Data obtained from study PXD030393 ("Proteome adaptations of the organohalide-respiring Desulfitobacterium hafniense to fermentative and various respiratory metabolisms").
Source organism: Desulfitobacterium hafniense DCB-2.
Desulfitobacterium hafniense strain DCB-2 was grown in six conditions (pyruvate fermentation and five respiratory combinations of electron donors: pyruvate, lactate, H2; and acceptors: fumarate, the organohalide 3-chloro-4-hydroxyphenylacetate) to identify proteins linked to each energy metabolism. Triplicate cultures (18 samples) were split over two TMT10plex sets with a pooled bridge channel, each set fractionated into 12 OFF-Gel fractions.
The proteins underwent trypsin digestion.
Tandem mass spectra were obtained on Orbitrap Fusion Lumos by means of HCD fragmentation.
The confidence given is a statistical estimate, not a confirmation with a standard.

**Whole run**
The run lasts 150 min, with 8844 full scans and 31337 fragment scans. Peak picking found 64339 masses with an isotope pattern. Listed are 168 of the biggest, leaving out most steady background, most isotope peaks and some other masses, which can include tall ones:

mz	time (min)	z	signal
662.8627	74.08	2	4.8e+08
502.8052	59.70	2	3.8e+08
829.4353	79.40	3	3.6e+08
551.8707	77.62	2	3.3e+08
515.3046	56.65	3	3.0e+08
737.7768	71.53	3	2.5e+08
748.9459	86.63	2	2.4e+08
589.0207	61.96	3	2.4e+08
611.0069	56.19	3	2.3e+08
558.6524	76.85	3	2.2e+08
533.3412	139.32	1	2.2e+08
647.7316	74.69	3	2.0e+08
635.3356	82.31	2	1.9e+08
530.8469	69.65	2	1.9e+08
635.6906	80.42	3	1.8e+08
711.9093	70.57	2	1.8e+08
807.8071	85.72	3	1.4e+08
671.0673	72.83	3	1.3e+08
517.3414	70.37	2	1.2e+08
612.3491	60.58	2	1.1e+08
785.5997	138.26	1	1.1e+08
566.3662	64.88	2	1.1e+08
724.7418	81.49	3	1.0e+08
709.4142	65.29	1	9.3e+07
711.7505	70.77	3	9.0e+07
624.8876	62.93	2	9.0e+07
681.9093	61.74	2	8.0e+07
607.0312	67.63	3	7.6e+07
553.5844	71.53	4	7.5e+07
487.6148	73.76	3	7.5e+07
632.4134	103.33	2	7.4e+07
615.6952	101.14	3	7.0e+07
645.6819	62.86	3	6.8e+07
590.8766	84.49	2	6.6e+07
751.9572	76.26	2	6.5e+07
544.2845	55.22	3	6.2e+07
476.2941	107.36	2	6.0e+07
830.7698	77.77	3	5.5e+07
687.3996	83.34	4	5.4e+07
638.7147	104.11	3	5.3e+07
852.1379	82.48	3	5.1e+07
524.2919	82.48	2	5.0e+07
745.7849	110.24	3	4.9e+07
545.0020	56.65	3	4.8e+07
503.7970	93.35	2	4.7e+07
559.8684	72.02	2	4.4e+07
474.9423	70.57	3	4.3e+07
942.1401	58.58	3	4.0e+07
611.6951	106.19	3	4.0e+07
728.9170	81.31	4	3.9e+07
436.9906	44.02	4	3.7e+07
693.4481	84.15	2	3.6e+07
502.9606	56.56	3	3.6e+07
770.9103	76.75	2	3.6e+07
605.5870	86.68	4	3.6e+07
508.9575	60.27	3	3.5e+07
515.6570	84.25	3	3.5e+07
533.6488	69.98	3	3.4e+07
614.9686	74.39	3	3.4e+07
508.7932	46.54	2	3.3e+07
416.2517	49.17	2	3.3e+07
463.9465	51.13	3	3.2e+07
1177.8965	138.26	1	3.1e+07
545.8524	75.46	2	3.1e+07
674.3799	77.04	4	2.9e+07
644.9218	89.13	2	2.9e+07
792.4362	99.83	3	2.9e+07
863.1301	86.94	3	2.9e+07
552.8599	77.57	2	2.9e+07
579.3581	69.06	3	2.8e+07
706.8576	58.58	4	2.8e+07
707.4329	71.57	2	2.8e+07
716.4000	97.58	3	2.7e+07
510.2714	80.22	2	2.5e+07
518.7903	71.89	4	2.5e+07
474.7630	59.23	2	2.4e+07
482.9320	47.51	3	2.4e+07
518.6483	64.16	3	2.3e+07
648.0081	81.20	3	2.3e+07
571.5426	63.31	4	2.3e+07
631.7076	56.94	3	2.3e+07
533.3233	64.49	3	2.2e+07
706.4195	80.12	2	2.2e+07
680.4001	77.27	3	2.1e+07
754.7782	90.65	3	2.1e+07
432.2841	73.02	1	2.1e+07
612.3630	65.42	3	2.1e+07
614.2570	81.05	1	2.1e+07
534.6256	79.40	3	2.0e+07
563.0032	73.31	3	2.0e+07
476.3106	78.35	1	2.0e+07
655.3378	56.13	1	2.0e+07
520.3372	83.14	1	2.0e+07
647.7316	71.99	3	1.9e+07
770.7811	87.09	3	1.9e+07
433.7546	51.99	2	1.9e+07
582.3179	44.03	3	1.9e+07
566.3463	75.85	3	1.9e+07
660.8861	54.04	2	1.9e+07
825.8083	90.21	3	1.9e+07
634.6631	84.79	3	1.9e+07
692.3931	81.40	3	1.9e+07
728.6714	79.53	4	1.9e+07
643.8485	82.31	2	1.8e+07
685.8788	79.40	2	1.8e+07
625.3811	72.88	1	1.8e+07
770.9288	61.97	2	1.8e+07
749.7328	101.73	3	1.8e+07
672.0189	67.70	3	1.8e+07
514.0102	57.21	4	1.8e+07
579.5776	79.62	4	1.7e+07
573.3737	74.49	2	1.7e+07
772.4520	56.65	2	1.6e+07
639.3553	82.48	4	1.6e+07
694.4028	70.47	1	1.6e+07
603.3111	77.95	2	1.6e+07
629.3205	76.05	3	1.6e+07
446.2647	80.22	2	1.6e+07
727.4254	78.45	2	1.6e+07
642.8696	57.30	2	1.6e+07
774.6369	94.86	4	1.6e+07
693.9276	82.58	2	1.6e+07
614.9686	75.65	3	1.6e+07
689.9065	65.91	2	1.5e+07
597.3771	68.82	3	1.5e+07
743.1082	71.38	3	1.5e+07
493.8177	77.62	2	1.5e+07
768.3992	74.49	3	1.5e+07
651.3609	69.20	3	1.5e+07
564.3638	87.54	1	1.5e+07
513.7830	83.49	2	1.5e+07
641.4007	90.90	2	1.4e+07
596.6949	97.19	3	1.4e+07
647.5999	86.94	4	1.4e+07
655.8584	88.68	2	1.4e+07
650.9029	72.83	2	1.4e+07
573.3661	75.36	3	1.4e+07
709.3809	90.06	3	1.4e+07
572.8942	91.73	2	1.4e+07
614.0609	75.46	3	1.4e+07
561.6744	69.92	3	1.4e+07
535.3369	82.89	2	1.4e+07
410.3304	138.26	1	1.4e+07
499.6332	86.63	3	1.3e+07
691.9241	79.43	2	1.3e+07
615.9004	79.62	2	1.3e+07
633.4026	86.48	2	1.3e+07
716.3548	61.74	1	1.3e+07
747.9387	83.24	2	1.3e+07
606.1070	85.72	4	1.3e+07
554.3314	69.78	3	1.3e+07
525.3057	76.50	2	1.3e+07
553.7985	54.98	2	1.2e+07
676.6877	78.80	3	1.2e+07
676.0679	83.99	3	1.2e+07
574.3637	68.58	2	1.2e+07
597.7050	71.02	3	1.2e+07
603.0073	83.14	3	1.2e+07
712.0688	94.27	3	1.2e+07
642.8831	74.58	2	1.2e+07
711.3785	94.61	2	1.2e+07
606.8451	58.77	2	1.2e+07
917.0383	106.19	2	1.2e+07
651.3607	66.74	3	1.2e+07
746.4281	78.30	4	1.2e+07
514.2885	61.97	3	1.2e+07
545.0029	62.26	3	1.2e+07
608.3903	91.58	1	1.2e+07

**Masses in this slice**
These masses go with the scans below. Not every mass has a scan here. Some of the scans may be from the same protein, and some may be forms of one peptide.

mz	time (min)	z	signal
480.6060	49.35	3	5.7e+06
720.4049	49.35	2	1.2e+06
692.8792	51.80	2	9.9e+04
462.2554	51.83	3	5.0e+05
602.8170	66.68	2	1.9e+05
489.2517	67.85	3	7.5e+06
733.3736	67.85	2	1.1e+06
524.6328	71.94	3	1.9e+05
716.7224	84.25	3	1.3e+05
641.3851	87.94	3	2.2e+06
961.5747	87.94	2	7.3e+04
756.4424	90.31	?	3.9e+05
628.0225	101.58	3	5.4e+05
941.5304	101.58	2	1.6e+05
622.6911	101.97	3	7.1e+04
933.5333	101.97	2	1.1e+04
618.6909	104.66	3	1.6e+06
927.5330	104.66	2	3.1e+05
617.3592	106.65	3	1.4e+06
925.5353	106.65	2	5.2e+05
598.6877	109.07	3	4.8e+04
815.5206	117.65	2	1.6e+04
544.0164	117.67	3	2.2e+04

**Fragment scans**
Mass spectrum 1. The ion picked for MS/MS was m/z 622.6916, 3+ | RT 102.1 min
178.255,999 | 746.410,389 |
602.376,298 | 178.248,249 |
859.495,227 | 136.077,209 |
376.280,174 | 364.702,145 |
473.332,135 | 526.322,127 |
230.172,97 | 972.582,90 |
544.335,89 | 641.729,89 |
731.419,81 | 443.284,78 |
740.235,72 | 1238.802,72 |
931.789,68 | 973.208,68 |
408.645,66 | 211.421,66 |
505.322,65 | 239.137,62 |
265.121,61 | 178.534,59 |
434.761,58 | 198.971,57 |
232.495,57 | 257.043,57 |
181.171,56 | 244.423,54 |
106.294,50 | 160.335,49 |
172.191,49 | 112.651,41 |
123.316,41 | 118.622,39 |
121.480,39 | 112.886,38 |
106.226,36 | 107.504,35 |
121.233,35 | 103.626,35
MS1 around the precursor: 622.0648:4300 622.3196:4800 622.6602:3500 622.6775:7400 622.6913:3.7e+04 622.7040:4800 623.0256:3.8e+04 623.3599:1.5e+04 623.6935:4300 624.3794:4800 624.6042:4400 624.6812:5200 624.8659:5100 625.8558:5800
Top hit: [+229.1629]-NVTW[+15.9949]ILYEPEK[+229.1629]
Certainty: highly likely
Protein: Methyltransferase type 11 (Dhaf_0334, B8G0Y2)
Ion assignments:
  136.08 immonium Y
  230.17 cleaved tag
  376.28 y1+
  443.28 b2+
  505.32 y2+
  526.32 b3-H2O+
  544.34 b3+
  602.38 y3+
  731.42 y4+
  746.41 b4+
  859.50 b5+
  972.58 b6+

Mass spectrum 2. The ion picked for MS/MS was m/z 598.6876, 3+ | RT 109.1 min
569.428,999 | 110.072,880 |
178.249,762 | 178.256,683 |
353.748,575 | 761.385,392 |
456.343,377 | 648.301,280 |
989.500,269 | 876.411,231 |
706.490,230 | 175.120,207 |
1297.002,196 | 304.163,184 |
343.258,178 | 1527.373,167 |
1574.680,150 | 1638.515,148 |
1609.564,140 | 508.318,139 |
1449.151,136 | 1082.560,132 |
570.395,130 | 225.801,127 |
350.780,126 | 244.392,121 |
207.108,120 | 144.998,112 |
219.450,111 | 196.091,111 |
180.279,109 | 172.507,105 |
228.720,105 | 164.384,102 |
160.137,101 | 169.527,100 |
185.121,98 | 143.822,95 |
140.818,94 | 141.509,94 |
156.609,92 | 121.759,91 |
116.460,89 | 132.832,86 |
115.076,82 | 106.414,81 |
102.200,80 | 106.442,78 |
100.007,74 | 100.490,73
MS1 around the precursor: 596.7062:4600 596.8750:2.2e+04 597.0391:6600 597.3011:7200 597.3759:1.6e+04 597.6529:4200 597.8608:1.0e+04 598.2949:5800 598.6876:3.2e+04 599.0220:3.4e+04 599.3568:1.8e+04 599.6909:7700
Top hit: [+229.1629]-LILHVLDIAGSEER
Certainty: almost certain
Protein: GTPase Obg (obg, B8FUR9)
Ion assignments:
  110.07 immonium H
  175.12 y1+
  304.16 y2+
  343.26 b1+
  353.75 b4++
  456.34 b2+
  569.43 b3+
  648.30 y6+
  706.49 b4+
  761.39 y7+
  876.41 y8+
  989.50 y9+

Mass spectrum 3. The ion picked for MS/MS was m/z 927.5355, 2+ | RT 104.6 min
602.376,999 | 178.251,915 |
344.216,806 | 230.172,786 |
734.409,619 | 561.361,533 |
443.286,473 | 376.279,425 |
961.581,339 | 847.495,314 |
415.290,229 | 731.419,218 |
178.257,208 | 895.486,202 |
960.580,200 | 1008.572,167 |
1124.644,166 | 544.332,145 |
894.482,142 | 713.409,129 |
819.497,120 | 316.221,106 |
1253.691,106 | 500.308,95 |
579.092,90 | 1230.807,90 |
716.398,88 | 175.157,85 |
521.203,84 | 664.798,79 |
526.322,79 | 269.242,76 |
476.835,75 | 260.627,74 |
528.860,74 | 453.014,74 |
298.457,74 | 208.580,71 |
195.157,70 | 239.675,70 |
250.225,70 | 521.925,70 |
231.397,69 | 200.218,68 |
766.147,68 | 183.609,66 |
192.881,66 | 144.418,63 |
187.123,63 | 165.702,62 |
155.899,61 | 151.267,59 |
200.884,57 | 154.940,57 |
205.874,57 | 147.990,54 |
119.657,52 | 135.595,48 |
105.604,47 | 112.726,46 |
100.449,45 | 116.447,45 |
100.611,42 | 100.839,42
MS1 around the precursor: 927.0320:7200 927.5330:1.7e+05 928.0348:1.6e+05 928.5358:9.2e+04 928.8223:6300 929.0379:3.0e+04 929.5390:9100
Relative to scan 1, the neutral mass is about 12.00 Da lighter. Shared peaks include scan 1's b2+, b3+, y1+, y3+ and y4+. Shifted by that mass: that scan's b4+ to 734.41, b5+ to 847.50, b6+ to 960.58.
Top hit: [+229.1629]-NVTW[+3.9949]ILYEPEK[+229.1629]
Certainty: highly likely
Protein: Methyltransferase type 11 (Dhaf_0334, B8G0Y2)
Ion assignments:
  230.17 cleaved tag
  316.22 a1+
  344.22 b1+
  376.28 y1+
  415.29 a2+
  443.29 b2+
  526.32 b3-H2O+
  544.33 b3+
  602.38 y3+
  713.41 y4-H2O+
  716.40 b4-H2O+
  731.42 y4+
  734.41 b4+
  819.50 a5+
  847.50 b5+
  894.48 y5+
  960.58 b6+

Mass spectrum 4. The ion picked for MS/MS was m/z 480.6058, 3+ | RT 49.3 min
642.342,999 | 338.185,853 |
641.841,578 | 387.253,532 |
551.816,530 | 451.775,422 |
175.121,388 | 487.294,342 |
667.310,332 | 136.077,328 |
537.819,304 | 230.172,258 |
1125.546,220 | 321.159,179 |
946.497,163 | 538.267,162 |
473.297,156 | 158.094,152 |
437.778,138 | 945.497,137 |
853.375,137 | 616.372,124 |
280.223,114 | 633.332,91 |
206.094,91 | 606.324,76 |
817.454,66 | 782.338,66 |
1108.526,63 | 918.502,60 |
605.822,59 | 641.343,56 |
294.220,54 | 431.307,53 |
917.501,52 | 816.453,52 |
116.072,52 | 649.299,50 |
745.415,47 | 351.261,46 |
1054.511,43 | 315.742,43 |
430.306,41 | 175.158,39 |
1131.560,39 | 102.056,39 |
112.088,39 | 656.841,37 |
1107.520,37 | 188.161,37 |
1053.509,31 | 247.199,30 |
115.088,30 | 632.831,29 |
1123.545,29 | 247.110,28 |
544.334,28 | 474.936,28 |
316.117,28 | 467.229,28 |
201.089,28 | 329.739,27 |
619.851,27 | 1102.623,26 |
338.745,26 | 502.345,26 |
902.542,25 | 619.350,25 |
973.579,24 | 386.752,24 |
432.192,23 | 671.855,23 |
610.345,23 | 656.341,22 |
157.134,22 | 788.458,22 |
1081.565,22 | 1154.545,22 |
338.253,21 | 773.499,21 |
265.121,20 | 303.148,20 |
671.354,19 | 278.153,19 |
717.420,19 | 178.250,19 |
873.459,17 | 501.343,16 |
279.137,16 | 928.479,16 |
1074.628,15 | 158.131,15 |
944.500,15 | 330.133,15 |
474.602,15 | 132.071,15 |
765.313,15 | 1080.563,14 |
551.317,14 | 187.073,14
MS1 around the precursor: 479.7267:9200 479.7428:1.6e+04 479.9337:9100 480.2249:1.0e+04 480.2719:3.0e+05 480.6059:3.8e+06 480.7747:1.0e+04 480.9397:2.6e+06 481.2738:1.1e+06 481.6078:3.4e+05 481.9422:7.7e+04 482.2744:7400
Top hit: [+229.1629]-K[+229.1629]ADEAEYR
Certainty: almost certain
Protein: Methyltransferase type 11 (Dhaf_0334, B8G0Y2)
Ion assignments:
  102.06 immonium E
  112.09 immonium R-NH3
  136.08 immonium Y
  158.09 y1-NH3+
  175.12 y1+
  187.07 int(AD)
  201.09 int(EA)
  230.17 cleaved tag
  294.22 b1++
  316.12 int(ADE)
  321.16 y2-NH3+
  329.74 b2++
  330.13 int(EAE)
  338.19 y2+
  387.25 b3++
  451.78 b4++
  467.23 y3+
  474.60 precursor-H2O+++
  487.29 b5++
  538.27 y4+
  551.82 b6++
  649.30 y5-H2O+
  667.31 y5+
  765.31 y6-NH3+
  773.50 b3+
  782.34 y6+
  853.38 y7+
  902.54 b4+
  973.58 b5+
  1074.63 a6+
  1102.62 b6+

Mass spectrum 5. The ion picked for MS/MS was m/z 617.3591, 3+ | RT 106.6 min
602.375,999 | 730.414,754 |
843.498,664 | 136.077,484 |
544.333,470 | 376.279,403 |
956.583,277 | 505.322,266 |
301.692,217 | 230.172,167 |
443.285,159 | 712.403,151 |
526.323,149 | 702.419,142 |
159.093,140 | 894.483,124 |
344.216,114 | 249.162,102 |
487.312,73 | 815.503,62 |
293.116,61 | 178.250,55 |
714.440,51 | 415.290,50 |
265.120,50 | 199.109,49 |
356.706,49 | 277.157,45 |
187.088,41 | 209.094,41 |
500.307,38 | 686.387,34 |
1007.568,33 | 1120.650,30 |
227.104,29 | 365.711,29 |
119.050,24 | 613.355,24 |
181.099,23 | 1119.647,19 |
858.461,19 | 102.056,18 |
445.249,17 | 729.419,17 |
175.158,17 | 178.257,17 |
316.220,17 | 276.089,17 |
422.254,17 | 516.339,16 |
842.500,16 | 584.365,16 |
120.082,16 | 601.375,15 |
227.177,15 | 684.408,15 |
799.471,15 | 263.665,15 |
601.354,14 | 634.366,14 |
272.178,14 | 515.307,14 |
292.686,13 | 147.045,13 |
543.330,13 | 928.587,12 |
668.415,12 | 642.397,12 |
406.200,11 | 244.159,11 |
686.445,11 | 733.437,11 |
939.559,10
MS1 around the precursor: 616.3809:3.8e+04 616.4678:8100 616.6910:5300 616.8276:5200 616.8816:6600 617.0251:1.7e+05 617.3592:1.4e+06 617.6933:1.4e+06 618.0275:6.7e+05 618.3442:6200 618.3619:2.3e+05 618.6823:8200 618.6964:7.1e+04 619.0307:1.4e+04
Against scan 3, this peptide measures about 4.00 Da lighter. Recurring here: scan 3's b1+, b2+, b3+, y1+, y3+ and y5+. Moved by the same mass: that scan's b4+ to 730.41, b5+ to 843.50, b6+ to 956.58.
Top hit: [+229.1629]-NVTWILYEPEK[+229.1629]
Certainty: almost certain
Protein: Methyltransferase type 11 (Dhaf_0334, B8G0Y2)
Ion assignments:
  102.06 immonium E
  136.08 immonium Y
  159.09 immonium W
  199.11 int(EP-CO)
  209.09 int(EP-H2O)
  227.10 int(EP)
  227.18 int(IL)
  230.17 cleaved tag
  244.16 y2-H2O++
  249.16 int(LY-CO)
  265.12 int(YE-CO)
  277.16 int(LY)
  292.69 y3-H2O++
  293.12 int(YE)
  301.69 y3++
  316.22 a1+
  344.22 b1+
  376.28 y1+
  406.20 int(LYE)
  415.29 a2+
  443.29 b2+
  487.31 y2-H2O+
  505.32 y2+
  516.34 a3+
  526.32 b3-H2O+
  544.33 b3+
  584.37 y3-H2O+
  602.38 y3+
  702.42 a4+
  712.40 b4-H2O+
  730.41 b4+
  815.50 a5+
  843.50 b5+
  894.48 y5+
  928.59 a6+
  939.56 b6-NH3+
  956.58 b6+
  1007.57 y6+
  1119.65 b7+
  1120.65 y7+

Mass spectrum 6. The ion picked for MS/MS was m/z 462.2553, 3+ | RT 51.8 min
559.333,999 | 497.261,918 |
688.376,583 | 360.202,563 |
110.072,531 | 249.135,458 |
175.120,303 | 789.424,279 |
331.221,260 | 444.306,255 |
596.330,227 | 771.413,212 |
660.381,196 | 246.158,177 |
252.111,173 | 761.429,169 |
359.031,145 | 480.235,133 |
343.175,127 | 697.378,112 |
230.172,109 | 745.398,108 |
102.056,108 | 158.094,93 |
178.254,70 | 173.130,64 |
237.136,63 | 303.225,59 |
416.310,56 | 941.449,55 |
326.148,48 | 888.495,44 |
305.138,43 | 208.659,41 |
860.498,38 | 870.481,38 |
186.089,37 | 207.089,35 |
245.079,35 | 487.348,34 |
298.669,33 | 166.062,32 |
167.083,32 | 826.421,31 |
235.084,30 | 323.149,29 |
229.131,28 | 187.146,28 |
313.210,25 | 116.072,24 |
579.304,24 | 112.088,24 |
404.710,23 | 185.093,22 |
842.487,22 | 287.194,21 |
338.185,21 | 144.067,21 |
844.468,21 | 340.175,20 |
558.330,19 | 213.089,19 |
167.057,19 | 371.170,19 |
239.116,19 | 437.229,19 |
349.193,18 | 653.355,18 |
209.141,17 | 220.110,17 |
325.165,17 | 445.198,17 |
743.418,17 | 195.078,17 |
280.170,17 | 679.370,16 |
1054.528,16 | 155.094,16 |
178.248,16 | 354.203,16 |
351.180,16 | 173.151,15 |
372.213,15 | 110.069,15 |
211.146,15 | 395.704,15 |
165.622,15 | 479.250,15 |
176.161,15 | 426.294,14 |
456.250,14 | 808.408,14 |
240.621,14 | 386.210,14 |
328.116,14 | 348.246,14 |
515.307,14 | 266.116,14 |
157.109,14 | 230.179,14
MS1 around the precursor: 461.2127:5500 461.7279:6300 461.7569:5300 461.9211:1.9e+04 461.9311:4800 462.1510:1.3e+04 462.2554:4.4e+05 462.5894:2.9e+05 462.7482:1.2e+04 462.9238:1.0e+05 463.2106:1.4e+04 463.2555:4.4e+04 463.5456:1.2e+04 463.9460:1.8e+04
Top hit: [+229.1629]-TIDETVHNAR
Certainty: almost certain
Protein: Cupin 2 conserved barrel domain protein (Dhaf_0788, B8FWW6)
Ion assignments:
  102.06 immonium E
  110.07 immonium H
  112.09 immonium R-NH3
  157.11 y1-H2O+
  158.09 y1-NH3+
  175.12 y1+
  186.09 int(NA)
  209.14 int(VH-CO)
  229.13 y2-NH3+
  230.17 cleaved tag
  237.14 int(VH)
  240.62 y4-NH3++
  245.08 int(DE)
  246.16 y2+
  249.14 y4++
  252.11 int(HN)
  298.67 y5++
  303.23 a1+
  323.15 int(HNA)
  331.22 b1+
  338.19 int(TVH)
  343.18 y3-NH3+
  349.19 y6++
  351.18 int(VHN)
  360.20 y3+
  404.71 y7-H2O++
  416.31 a2+
  426.29 b2-H2O+
  444.31 b2+
  445.20 int(DETV)
  456.25 precursor-H2O+++
  479.25 y4-H2O+
  480.24 y4-NH3+
  497.26 y4+
  559.33 b3+
  579.30 y5-NH3+
  596.33 y5+
  660.38 a4+
  679.37 y6-H2O+
  688.38 b4+
  697.38 y6+
  761.43 a5+
  771.41 b5-H2O+
  789.42 b5+
  808.41 y7-H2O+
  826.42 y7+
  860.50 a6+
  870.48 b6-H2O+
  888.50 b6+
  941.45 y8+
  1054.53 y9+

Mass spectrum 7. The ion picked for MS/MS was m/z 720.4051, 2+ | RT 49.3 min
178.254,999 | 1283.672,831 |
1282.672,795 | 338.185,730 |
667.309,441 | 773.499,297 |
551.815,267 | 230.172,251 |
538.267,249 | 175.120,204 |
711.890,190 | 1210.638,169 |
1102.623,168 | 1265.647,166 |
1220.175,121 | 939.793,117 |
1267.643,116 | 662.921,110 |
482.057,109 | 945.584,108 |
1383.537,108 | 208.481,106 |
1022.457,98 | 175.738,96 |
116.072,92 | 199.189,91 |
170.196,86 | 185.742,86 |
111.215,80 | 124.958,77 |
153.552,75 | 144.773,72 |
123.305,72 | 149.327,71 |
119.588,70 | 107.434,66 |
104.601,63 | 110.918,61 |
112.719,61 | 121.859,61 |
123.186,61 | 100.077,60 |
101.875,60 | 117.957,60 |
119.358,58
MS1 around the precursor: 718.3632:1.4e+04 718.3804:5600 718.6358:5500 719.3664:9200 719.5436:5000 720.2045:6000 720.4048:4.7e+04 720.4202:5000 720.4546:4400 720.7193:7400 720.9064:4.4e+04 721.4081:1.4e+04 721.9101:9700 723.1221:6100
The same neutral mass as scan 4, at another charge and at about the same time. The peaks in common include scan 4's b3+, b6+, b6++, y1+, y2+, y4+ and y5+.
Top hit: [+229.1629]-K[+229.1629]ADEAEYR
Certainty: highly likely
Protein: Methyltransferase type 11 (Dhaf_0334, B8G0Y2)
Ion assignments:
  175.12 y1+
  230.17 cleaved tag
  338.19 y2+
  538.27 y4+
  551.82 b6++
  667.31 y5+
  711.89 precursor-NH3++
  773.50 b3+
  1102.62 b6+

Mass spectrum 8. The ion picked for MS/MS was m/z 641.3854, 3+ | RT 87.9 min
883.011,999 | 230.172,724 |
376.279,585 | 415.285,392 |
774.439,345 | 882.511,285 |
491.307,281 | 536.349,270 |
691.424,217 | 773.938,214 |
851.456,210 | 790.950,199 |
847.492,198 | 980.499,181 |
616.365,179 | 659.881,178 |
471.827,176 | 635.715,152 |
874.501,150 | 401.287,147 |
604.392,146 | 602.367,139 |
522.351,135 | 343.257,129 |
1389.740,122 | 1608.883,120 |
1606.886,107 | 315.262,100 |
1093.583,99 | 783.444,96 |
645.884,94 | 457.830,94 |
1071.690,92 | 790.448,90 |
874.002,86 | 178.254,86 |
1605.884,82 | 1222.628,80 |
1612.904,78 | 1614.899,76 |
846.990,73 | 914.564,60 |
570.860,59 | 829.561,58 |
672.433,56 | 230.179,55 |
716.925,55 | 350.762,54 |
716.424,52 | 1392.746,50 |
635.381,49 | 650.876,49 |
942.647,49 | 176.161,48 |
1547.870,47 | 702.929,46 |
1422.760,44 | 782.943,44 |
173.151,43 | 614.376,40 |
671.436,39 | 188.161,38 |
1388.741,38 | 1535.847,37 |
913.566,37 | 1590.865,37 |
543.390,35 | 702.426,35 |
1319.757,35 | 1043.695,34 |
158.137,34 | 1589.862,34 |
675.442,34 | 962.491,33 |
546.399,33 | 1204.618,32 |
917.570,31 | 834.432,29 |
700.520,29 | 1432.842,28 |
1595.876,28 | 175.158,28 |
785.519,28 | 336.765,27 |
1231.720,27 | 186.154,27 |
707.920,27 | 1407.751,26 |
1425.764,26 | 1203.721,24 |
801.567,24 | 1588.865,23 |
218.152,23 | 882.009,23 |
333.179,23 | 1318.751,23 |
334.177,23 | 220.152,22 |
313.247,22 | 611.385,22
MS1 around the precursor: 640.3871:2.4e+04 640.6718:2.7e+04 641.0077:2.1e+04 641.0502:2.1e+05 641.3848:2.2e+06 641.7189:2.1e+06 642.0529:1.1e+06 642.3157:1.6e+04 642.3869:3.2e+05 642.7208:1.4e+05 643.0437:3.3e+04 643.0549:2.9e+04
Top hit: [+229.1629]-IK[+229.1629]ELEC[+57.0215]SLDK[+229.1629]
Certainty: almost certain
Protein: FAD-dependent pyridine nucleotide-disulphide oxidoreductase (Dhaf_0851, B8FX28)
Ion assignments:
  230.17 cleaved tag
  315.26 a1+
  343.26 b1+
  350.76 b2++
  376.28 y1+
  415.29 b3++
  471.83 b4++
  491.31 y2+
  536.35 b5++
  604.39 y3+
  616.37 b6++
  635.38 precursor-H2O+++
  635.72 precursor-NH3+++
  650.88 b7-H2O++
  659.88 b7++
  691.42 y4+
  700.52 b2+
  716.42 b8++
  716.93 b8++ iso1
  773.94 b9++
  774.44 b9++ iso1
  790.45 y9++
  801.57 a3+
  829.56 b3+
  834.43 y5-NH3+
  851.46 y5+
  942.65 b4+
  962.49 y6-H2O+
  980.50 y6+
  1043.70 a5+
  1071.69 b5+
  1093.58 y7+
  1203.72 a6+
  1204.62 y8-H2O+
  1222.63 y8+
  1231.72 b6+
  1318.75 b7+
  1319.76 b7+ iso1

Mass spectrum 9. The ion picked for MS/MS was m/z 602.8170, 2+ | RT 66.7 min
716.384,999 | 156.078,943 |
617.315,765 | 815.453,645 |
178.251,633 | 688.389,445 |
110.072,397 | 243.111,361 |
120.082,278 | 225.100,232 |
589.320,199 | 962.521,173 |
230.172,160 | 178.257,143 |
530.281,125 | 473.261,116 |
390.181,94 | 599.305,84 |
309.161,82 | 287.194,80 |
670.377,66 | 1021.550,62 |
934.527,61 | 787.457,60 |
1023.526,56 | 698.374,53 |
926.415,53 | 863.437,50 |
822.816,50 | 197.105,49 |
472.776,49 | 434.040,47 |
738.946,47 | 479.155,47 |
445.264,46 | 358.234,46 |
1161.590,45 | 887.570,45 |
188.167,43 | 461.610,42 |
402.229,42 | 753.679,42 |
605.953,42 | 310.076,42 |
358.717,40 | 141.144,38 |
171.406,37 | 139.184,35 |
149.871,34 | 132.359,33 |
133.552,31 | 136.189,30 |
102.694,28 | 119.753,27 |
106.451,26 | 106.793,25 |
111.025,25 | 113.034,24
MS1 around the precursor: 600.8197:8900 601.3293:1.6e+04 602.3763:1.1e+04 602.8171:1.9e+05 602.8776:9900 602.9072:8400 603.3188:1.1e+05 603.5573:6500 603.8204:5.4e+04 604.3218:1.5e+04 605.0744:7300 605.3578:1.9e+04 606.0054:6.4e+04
Top hit: [+229.1629]-GGEGSVVFSH
Certainty: almost certain
Protein: Cupin 2 conserved barrel domain protein (Dhaf_0788, B8FWW6)
Ion assignments:
  110.07 immonium H
  120.08 immonium F
  156.08 y1+
  225.10 y2-H2O+
  230.17 cleaved tag
  243.11 y2+
  287.19 b1+
  390.18 y3+
  445.26 a3+
  473.26 b3+
  530.28 b4+
  589.32 a5+
  599.31 b5-H2O+
  617.32 b5+
  688.39 a6+
  698.37 b6-H2O+
  716.38 b6+
  787.46 a7+
  815.45 b7+
  934.53 a8+
  962.52 b8+

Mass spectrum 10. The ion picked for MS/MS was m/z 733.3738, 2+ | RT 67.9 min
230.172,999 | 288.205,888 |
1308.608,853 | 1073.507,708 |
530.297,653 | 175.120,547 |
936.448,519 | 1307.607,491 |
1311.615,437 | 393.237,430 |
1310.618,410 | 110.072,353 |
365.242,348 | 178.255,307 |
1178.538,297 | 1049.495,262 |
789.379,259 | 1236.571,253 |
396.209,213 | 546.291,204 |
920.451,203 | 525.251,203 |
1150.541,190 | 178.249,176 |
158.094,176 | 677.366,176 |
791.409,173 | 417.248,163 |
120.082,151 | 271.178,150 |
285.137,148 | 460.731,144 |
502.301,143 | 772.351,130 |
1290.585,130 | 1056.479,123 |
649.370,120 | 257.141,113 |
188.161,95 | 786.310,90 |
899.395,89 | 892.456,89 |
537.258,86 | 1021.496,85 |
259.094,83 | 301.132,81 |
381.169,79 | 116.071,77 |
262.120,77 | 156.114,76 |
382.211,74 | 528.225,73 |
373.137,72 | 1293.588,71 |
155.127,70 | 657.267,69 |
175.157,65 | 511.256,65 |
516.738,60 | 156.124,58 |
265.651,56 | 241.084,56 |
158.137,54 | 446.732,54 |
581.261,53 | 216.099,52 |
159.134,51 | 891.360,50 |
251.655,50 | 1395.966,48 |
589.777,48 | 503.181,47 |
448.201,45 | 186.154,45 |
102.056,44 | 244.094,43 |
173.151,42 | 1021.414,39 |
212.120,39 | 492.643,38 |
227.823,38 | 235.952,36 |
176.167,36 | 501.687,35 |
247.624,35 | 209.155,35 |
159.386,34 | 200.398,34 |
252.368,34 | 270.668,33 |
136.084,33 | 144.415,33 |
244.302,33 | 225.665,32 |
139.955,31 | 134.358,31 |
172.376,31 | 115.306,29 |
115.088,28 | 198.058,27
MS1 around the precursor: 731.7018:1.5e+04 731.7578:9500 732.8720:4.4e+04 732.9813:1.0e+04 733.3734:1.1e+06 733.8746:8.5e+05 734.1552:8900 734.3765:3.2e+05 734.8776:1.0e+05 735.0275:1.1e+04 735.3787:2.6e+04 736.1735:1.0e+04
Top hit: [+229.1629]-YHFNEEELR
Certainty: almost certain
Protein: 33 kDa chaperonin (hslO, B8FS68)
Ion assignments:
  102.06 immonium E
  110.07 immonium H
  120.08 immonium F
  158.09 y1-NH3+
  175.12 y1+
  216.10 int(NE-CO)
  230.17 cleaved tag
  241.08 int(EE-H2O)
  244.09 int(NE)
  257.14 int(HF-CO)
  259.09 int(EE)
  262.12 int(FN)
  271.18 y2-NH3+
  285.14 int(HF)
  288.21 y2+
  365.24 a1+
  373.14 int(NEE)
  393.24 b1+
  396.21 b4++
  417.25 y3+
  460.73 b5++
  502.30 a2+
  516.74 b6-NH3++
  525.25 b6++
  528.23 int(HFNE)
  530.30 b2+
  537.26 y8++
  546.29 y4+
  581.26 b7-NH3++
  589.78 b7++
  649.37 a3+
  677.37 b3+
  772.35 y6-NH3+
  789.38 y6+
  791.41 b4+
  892.46 a5+
  920.45 b5+
  936.45 y7+
  1021.50 a6+
  1049.50 b6+
  1056.48 y8-NH3+
  1073.51 y8+
  1150.54 a7+
  1178.54 b7+

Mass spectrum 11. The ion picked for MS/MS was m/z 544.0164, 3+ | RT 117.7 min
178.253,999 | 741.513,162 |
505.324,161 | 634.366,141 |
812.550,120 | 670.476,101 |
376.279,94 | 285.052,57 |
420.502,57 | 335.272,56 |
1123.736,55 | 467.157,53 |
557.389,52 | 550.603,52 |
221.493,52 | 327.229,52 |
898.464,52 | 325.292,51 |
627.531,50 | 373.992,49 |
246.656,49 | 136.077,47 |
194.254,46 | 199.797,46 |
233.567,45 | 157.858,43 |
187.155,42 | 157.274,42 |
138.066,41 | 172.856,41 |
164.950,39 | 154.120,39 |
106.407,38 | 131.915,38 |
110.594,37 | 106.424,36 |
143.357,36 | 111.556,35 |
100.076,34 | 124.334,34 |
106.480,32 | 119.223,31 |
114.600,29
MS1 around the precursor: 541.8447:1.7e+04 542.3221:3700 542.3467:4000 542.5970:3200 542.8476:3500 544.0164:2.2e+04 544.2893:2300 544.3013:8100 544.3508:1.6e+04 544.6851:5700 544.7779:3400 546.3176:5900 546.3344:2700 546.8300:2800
Top hit: [+229.1629]-IITLAAALEEK[+229.1629]
Certainty: almost certain
Protein: Stage V sporulation protein D (Dhaf_4069, B8FT62)
Ion assignments:
  376.28 y1+
  505.32 y2+
  557.39 b3+
  634.37 y3+
  670.48 b4+
  741.51 b5+
  812.55 b6+

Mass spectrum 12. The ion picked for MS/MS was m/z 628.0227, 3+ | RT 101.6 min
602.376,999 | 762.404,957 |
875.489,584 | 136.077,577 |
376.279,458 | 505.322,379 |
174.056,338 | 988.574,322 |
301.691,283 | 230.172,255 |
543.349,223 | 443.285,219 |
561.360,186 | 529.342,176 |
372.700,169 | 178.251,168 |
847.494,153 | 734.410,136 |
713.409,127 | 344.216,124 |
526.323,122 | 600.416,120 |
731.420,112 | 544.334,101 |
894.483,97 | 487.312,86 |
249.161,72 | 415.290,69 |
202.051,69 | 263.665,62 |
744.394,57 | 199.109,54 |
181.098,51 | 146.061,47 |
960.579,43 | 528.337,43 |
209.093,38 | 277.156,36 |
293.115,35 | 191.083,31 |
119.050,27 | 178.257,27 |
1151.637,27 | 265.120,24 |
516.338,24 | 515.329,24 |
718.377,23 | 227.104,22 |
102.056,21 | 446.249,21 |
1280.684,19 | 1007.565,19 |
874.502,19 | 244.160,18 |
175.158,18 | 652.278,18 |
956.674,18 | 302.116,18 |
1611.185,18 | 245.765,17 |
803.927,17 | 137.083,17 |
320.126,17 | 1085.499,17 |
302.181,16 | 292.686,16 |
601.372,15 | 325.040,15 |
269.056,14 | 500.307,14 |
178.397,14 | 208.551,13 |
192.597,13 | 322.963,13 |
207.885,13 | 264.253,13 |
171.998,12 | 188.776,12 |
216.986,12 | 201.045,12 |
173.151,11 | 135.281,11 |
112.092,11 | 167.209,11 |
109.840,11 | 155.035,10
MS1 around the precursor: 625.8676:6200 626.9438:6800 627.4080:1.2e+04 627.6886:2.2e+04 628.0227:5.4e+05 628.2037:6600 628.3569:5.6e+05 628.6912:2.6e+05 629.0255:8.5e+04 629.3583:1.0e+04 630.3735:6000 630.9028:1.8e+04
Against scan 5, the neutral mass is about 31.99 Da heavier. The peaks in common include that scan's b2+, b3+, y1+, y2+, y3+, y3++, y5+ and y6+. Shifted by that mass: scan 5's b4+ to 762.40, b5+ to 875.49, b6+ to 988.57, b7+ to 1151.64.
Top hit: [+229.1629]-NVTW[+31.9898]ILYEPEK[+229.1629]
Certainty: highly likely
Protein: Methyltransferase type 11 (Dhaf_0334, B8G0Y2)
Ion assignments:
  102.06 immonium E
  136.08 immonium Y
  199.11 int(EP-CO)
  209.09 int(EP-H2O)
  227.10 int(EP)
  230.17 cleaved tag
  244.16 y2-H2O++
  249.16 int(LY-CO)
  265.12 int(YE-CO)
  277.16 int(LY)
  292.69 y3-H2O++
  293.12 int(YE)
  301.69 y3++
  302.12 int(TW[+31.9898]-H2O)
  320.13 int(TW[+31.9898])
  344.22 b1+
  376.28 y1+
  415.29 a2+
  443.29 b2+
  487.31 y2-H2O+
  505.32 y2+
  516.34 a3+
  526.32 b3-H2O+
  544.33 b3+
  602.38 y3+
  713.41 y4-H2O+
  731.42 y4+
  734.41 a4+
  744.39 b4-H2O+
  762.40 b4+
  847.49 a5+
  875.49 b5+
  894.48 y5+
  960.58 a6+
  988.57 b6+
  1007.57 y6+
  1151.64 b7+
  1280.68 b8+

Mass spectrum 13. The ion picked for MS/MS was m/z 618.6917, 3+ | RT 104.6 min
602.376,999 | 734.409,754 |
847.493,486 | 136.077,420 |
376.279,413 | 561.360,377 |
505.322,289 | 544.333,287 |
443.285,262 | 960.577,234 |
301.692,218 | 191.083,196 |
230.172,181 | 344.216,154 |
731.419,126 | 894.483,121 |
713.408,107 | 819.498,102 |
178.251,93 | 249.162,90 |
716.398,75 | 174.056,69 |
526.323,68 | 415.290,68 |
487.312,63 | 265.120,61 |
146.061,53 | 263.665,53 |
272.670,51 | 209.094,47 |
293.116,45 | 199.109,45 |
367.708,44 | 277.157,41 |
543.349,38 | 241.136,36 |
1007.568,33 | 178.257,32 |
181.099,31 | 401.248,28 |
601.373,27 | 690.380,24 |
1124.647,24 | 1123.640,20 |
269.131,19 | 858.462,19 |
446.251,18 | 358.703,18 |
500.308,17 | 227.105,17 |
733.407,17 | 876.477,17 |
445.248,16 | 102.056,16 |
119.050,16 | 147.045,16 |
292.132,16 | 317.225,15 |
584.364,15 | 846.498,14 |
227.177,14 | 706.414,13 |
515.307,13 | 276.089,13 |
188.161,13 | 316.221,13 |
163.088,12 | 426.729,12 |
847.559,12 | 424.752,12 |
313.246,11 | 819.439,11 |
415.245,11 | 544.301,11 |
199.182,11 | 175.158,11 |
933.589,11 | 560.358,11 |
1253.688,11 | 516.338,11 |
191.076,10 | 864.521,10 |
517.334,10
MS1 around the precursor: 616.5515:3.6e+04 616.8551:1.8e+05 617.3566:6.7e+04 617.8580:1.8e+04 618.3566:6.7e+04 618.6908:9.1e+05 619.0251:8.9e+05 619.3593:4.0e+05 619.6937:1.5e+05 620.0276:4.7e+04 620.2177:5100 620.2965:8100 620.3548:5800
Same neutral mass as scan 3, at another charge and at about the same time. Shared peaks include scan 3's b3+, b4+, b5+, b6+, y1+, y3+, y4+ and y5+.
Top hit: [+229.1629]-NVTW[+3.9949]ILYEPEK[+229.1629]
Certainty: highly likely
Protein: Methyltransferase type 11 (Dhaf_0334, B8G0Y2)
Ion assignments:
  102.06 immonium E
  136.08 immonium Y
  199.11 int(EP-CO)
  199.18 int(IL-CO)
  209.09 int(EP-H2O)
  227.11 int(EP)
  227.18 int(IL)
  230.17 cleaved tag
  249.16 int(LY-CO)
  265.12 int(YE-CO)
  277.16 int(LY)
  292.13 int(TW[+3.9949])
  293.12 int(YE)
  301.69 y3++
  316.22 a1+
  344.22 b1+
  376.28 y1+
  415.29 a2+
  443.29 b2+
  487.31 y2-H2O+
  505.32 y2+
  516.34 a3+
  526.32 b3-H2O+
  544.33 b3+
  584.36 y3-H2O+
  602.38 y3+
  706.41 a4+
  713.41 y4-H2O+
  716.40 b4-H2O+
  731.42 y4+
  734.41 b4+
  819.50 a5+
  847.49 b5+
  876.48 y5-H2O+
  894.48 y5+
  960.58 b6+
  1007.57 y6+
  1123.64 b7+
  1124.65 b7+ iso1

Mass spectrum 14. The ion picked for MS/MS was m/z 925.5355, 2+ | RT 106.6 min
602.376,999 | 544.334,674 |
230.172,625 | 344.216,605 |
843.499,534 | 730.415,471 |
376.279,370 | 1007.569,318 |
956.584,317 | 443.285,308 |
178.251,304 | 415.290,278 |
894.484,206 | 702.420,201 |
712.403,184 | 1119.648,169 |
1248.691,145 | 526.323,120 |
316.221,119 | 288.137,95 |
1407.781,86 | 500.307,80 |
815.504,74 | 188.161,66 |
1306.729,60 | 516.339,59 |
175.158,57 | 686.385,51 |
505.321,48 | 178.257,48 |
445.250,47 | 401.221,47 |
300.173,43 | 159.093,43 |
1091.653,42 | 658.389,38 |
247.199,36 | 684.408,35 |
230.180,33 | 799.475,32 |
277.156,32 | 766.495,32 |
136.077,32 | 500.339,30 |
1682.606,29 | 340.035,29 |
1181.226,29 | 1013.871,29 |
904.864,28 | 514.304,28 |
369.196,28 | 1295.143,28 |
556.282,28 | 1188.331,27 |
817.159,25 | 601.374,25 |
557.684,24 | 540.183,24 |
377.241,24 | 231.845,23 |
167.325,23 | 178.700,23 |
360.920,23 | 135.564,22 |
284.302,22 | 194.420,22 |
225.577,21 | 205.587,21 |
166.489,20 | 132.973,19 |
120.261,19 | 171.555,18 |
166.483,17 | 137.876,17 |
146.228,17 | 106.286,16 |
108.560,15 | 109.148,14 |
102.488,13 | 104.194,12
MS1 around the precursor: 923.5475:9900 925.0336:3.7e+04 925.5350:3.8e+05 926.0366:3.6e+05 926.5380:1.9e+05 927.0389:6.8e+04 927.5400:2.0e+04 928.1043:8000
The same neutral mass as scan 5, at another charge and at about the same time. The peaks in common include scan 5's b5+, b6+, b7+, y1+, y2+, y3+, y5+ and y6+.
Top hit: [+229.1629]-NVTWILYEPEK[+229.1629]
Certainty: almost certain
Protein: Methyltransferase type 11 (Dhaf_0334, B8G0Y2)
Ion assignments:
  136.08 immonium Y
  159.09 immonium W
  230.17 cleaved tag
  277.16 int(LY)
  288.14 int(TW)
  300.17 int(WI)
  316.22 a1+
  344.22 b1+
  376.28 y1+
  401.22 int(TWI)
  415.29 a2+
  443.29 b2+
  505.32 y2+
  514.30 int(TWIL)
  516.34 a3+
  526.32 b3-H2O+
  544.33 b3+
  602.38 y3+
  702.42 a4+
  712.40 b4-H2O+
  730.42 b4+
  815.50 a5+
  843.50 b5+
  894.48 y5+
  956.58 b6+
  1007.57 y6+
  1091.65 a7+
  1119.65 b7+
  1248.69 b8+
  1306.73 y8+
  1407.78 y9+

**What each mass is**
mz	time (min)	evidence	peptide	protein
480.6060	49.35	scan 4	[+229.1629]-K[+229.1629]ADEAEYR	Methyltransferase type 11 (B8G0Y2)
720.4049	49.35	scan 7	[+229.1629]-K[+229.1629]ADEAEYR	Methyltransferase type 11 (B8G0Y2)
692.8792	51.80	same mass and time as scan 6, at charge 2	[+229.1629]-TIDETVHNAR	Cupin 2 conserved barrel domain protein (B8FWW6)
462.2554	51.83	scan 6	[+229.1629]-TIDETVHNAR	Cupin 2 conserved barrel domain protein (B8FWW6)
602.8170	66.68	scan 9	[+229.1629]-GGEGSVVFSH	Cupin 2 conserved barrel domain protein (B8FWW6)
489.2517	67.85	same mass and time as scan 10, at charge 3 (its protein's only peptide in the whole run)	[+229.1629]-YHFNEEELR	hslO (rests on one peptide)
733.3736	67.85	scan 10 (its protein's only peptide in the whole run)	[+229.1629]-YHFNEEELR	hslO (rests on one peptide)
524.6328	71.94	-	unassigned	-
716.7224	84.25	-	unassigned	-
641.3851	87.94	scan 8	[+229.1629]-IK[+229.1629]ELEC[+57.0215]SLDK[+229.1629]	FAD-dependent pyridine nucleotide-disulphide oxidoreductase (B8FX28)
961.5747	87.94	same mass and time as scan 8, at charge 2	[+229.1629]-IK[+229.1629]ELEC[+57.0215]SLDK[+229.1629]	FAD-dependent pyridine nucleotide-disulphide oxidoreductase (B8FX28)
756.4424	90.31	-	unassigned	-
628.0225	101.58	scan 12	[+229.1629]-NVTW[+31.9898]ILYEPEK[+229.1629]	Methyltransferase type 11 (B8G0Y2)
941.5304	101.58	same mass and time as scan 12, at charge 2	[+229.1629]-NVTW[+31.9898]ILYEPEK[+229.1629]	Methyltransferase type 11 (B8G0Y2)
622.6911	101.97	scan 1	[+229.1629]-NVTW[+15.9949]ILYEPEK[+229.1629]	Methyltransferase type 11 (B8G0Y2)
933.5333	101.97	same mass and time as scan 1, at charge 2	[+229.1629]-NVTW[+15.9949]ILYEPEK[+229.1629]	Methyltransferase type 11 (B8G0Y2)
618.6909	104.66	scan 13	[+229.1629]-NVTW[+3.9949]ILYEPEK[+229.1629]	Methyltransferase type 11 (B8G0Y2)
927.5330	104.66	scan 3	[+229.1629]-NVTW[+3.9949]ILYEPEK[+229.1629]	Methyltransferase type 11 (B8G0Y2)
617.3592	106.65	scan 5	[+229.1629]-NVTWILYEPEK[+229.1629]	Methyltransferase type 11 (B8G0Y2)
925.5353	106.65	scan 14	[+229.1629]-NVTWILYEPEK[+229.1629]	Methyltransferase type 11 (B8G0Y2)
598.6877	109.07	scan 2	[+229.1629]-LILHVLDIAGSEER	obg
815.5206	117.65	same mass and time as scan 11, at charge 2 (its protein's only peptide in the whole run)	[+229.1629]-IITLAAALEEK[+229.1629]	Stage V sporulation protein D (B8FT62) (rests on one peptide)
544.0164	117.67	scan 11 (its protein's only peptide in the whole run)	[+229.1629]-IITLAAALEEK[+229.1629]	Stage V sporulation protein D (B8FT62) (rests on one peptide)

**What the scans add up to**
- Scans 1, 3, 4, 5, 7, 12, 13 and 14: 2 peptides of Methyltransferase type 11 (Dhaf_0334, B8G0Y2). These scans cover residues 120-130 and 165-172 of its 257 residues.
- Scans 6 and 9: 2 peptides of Cupin 2 conserved barrel domain protein (Dhaf_0788, B8FWW6). These scans cover residues 5-24 of its 114 residues.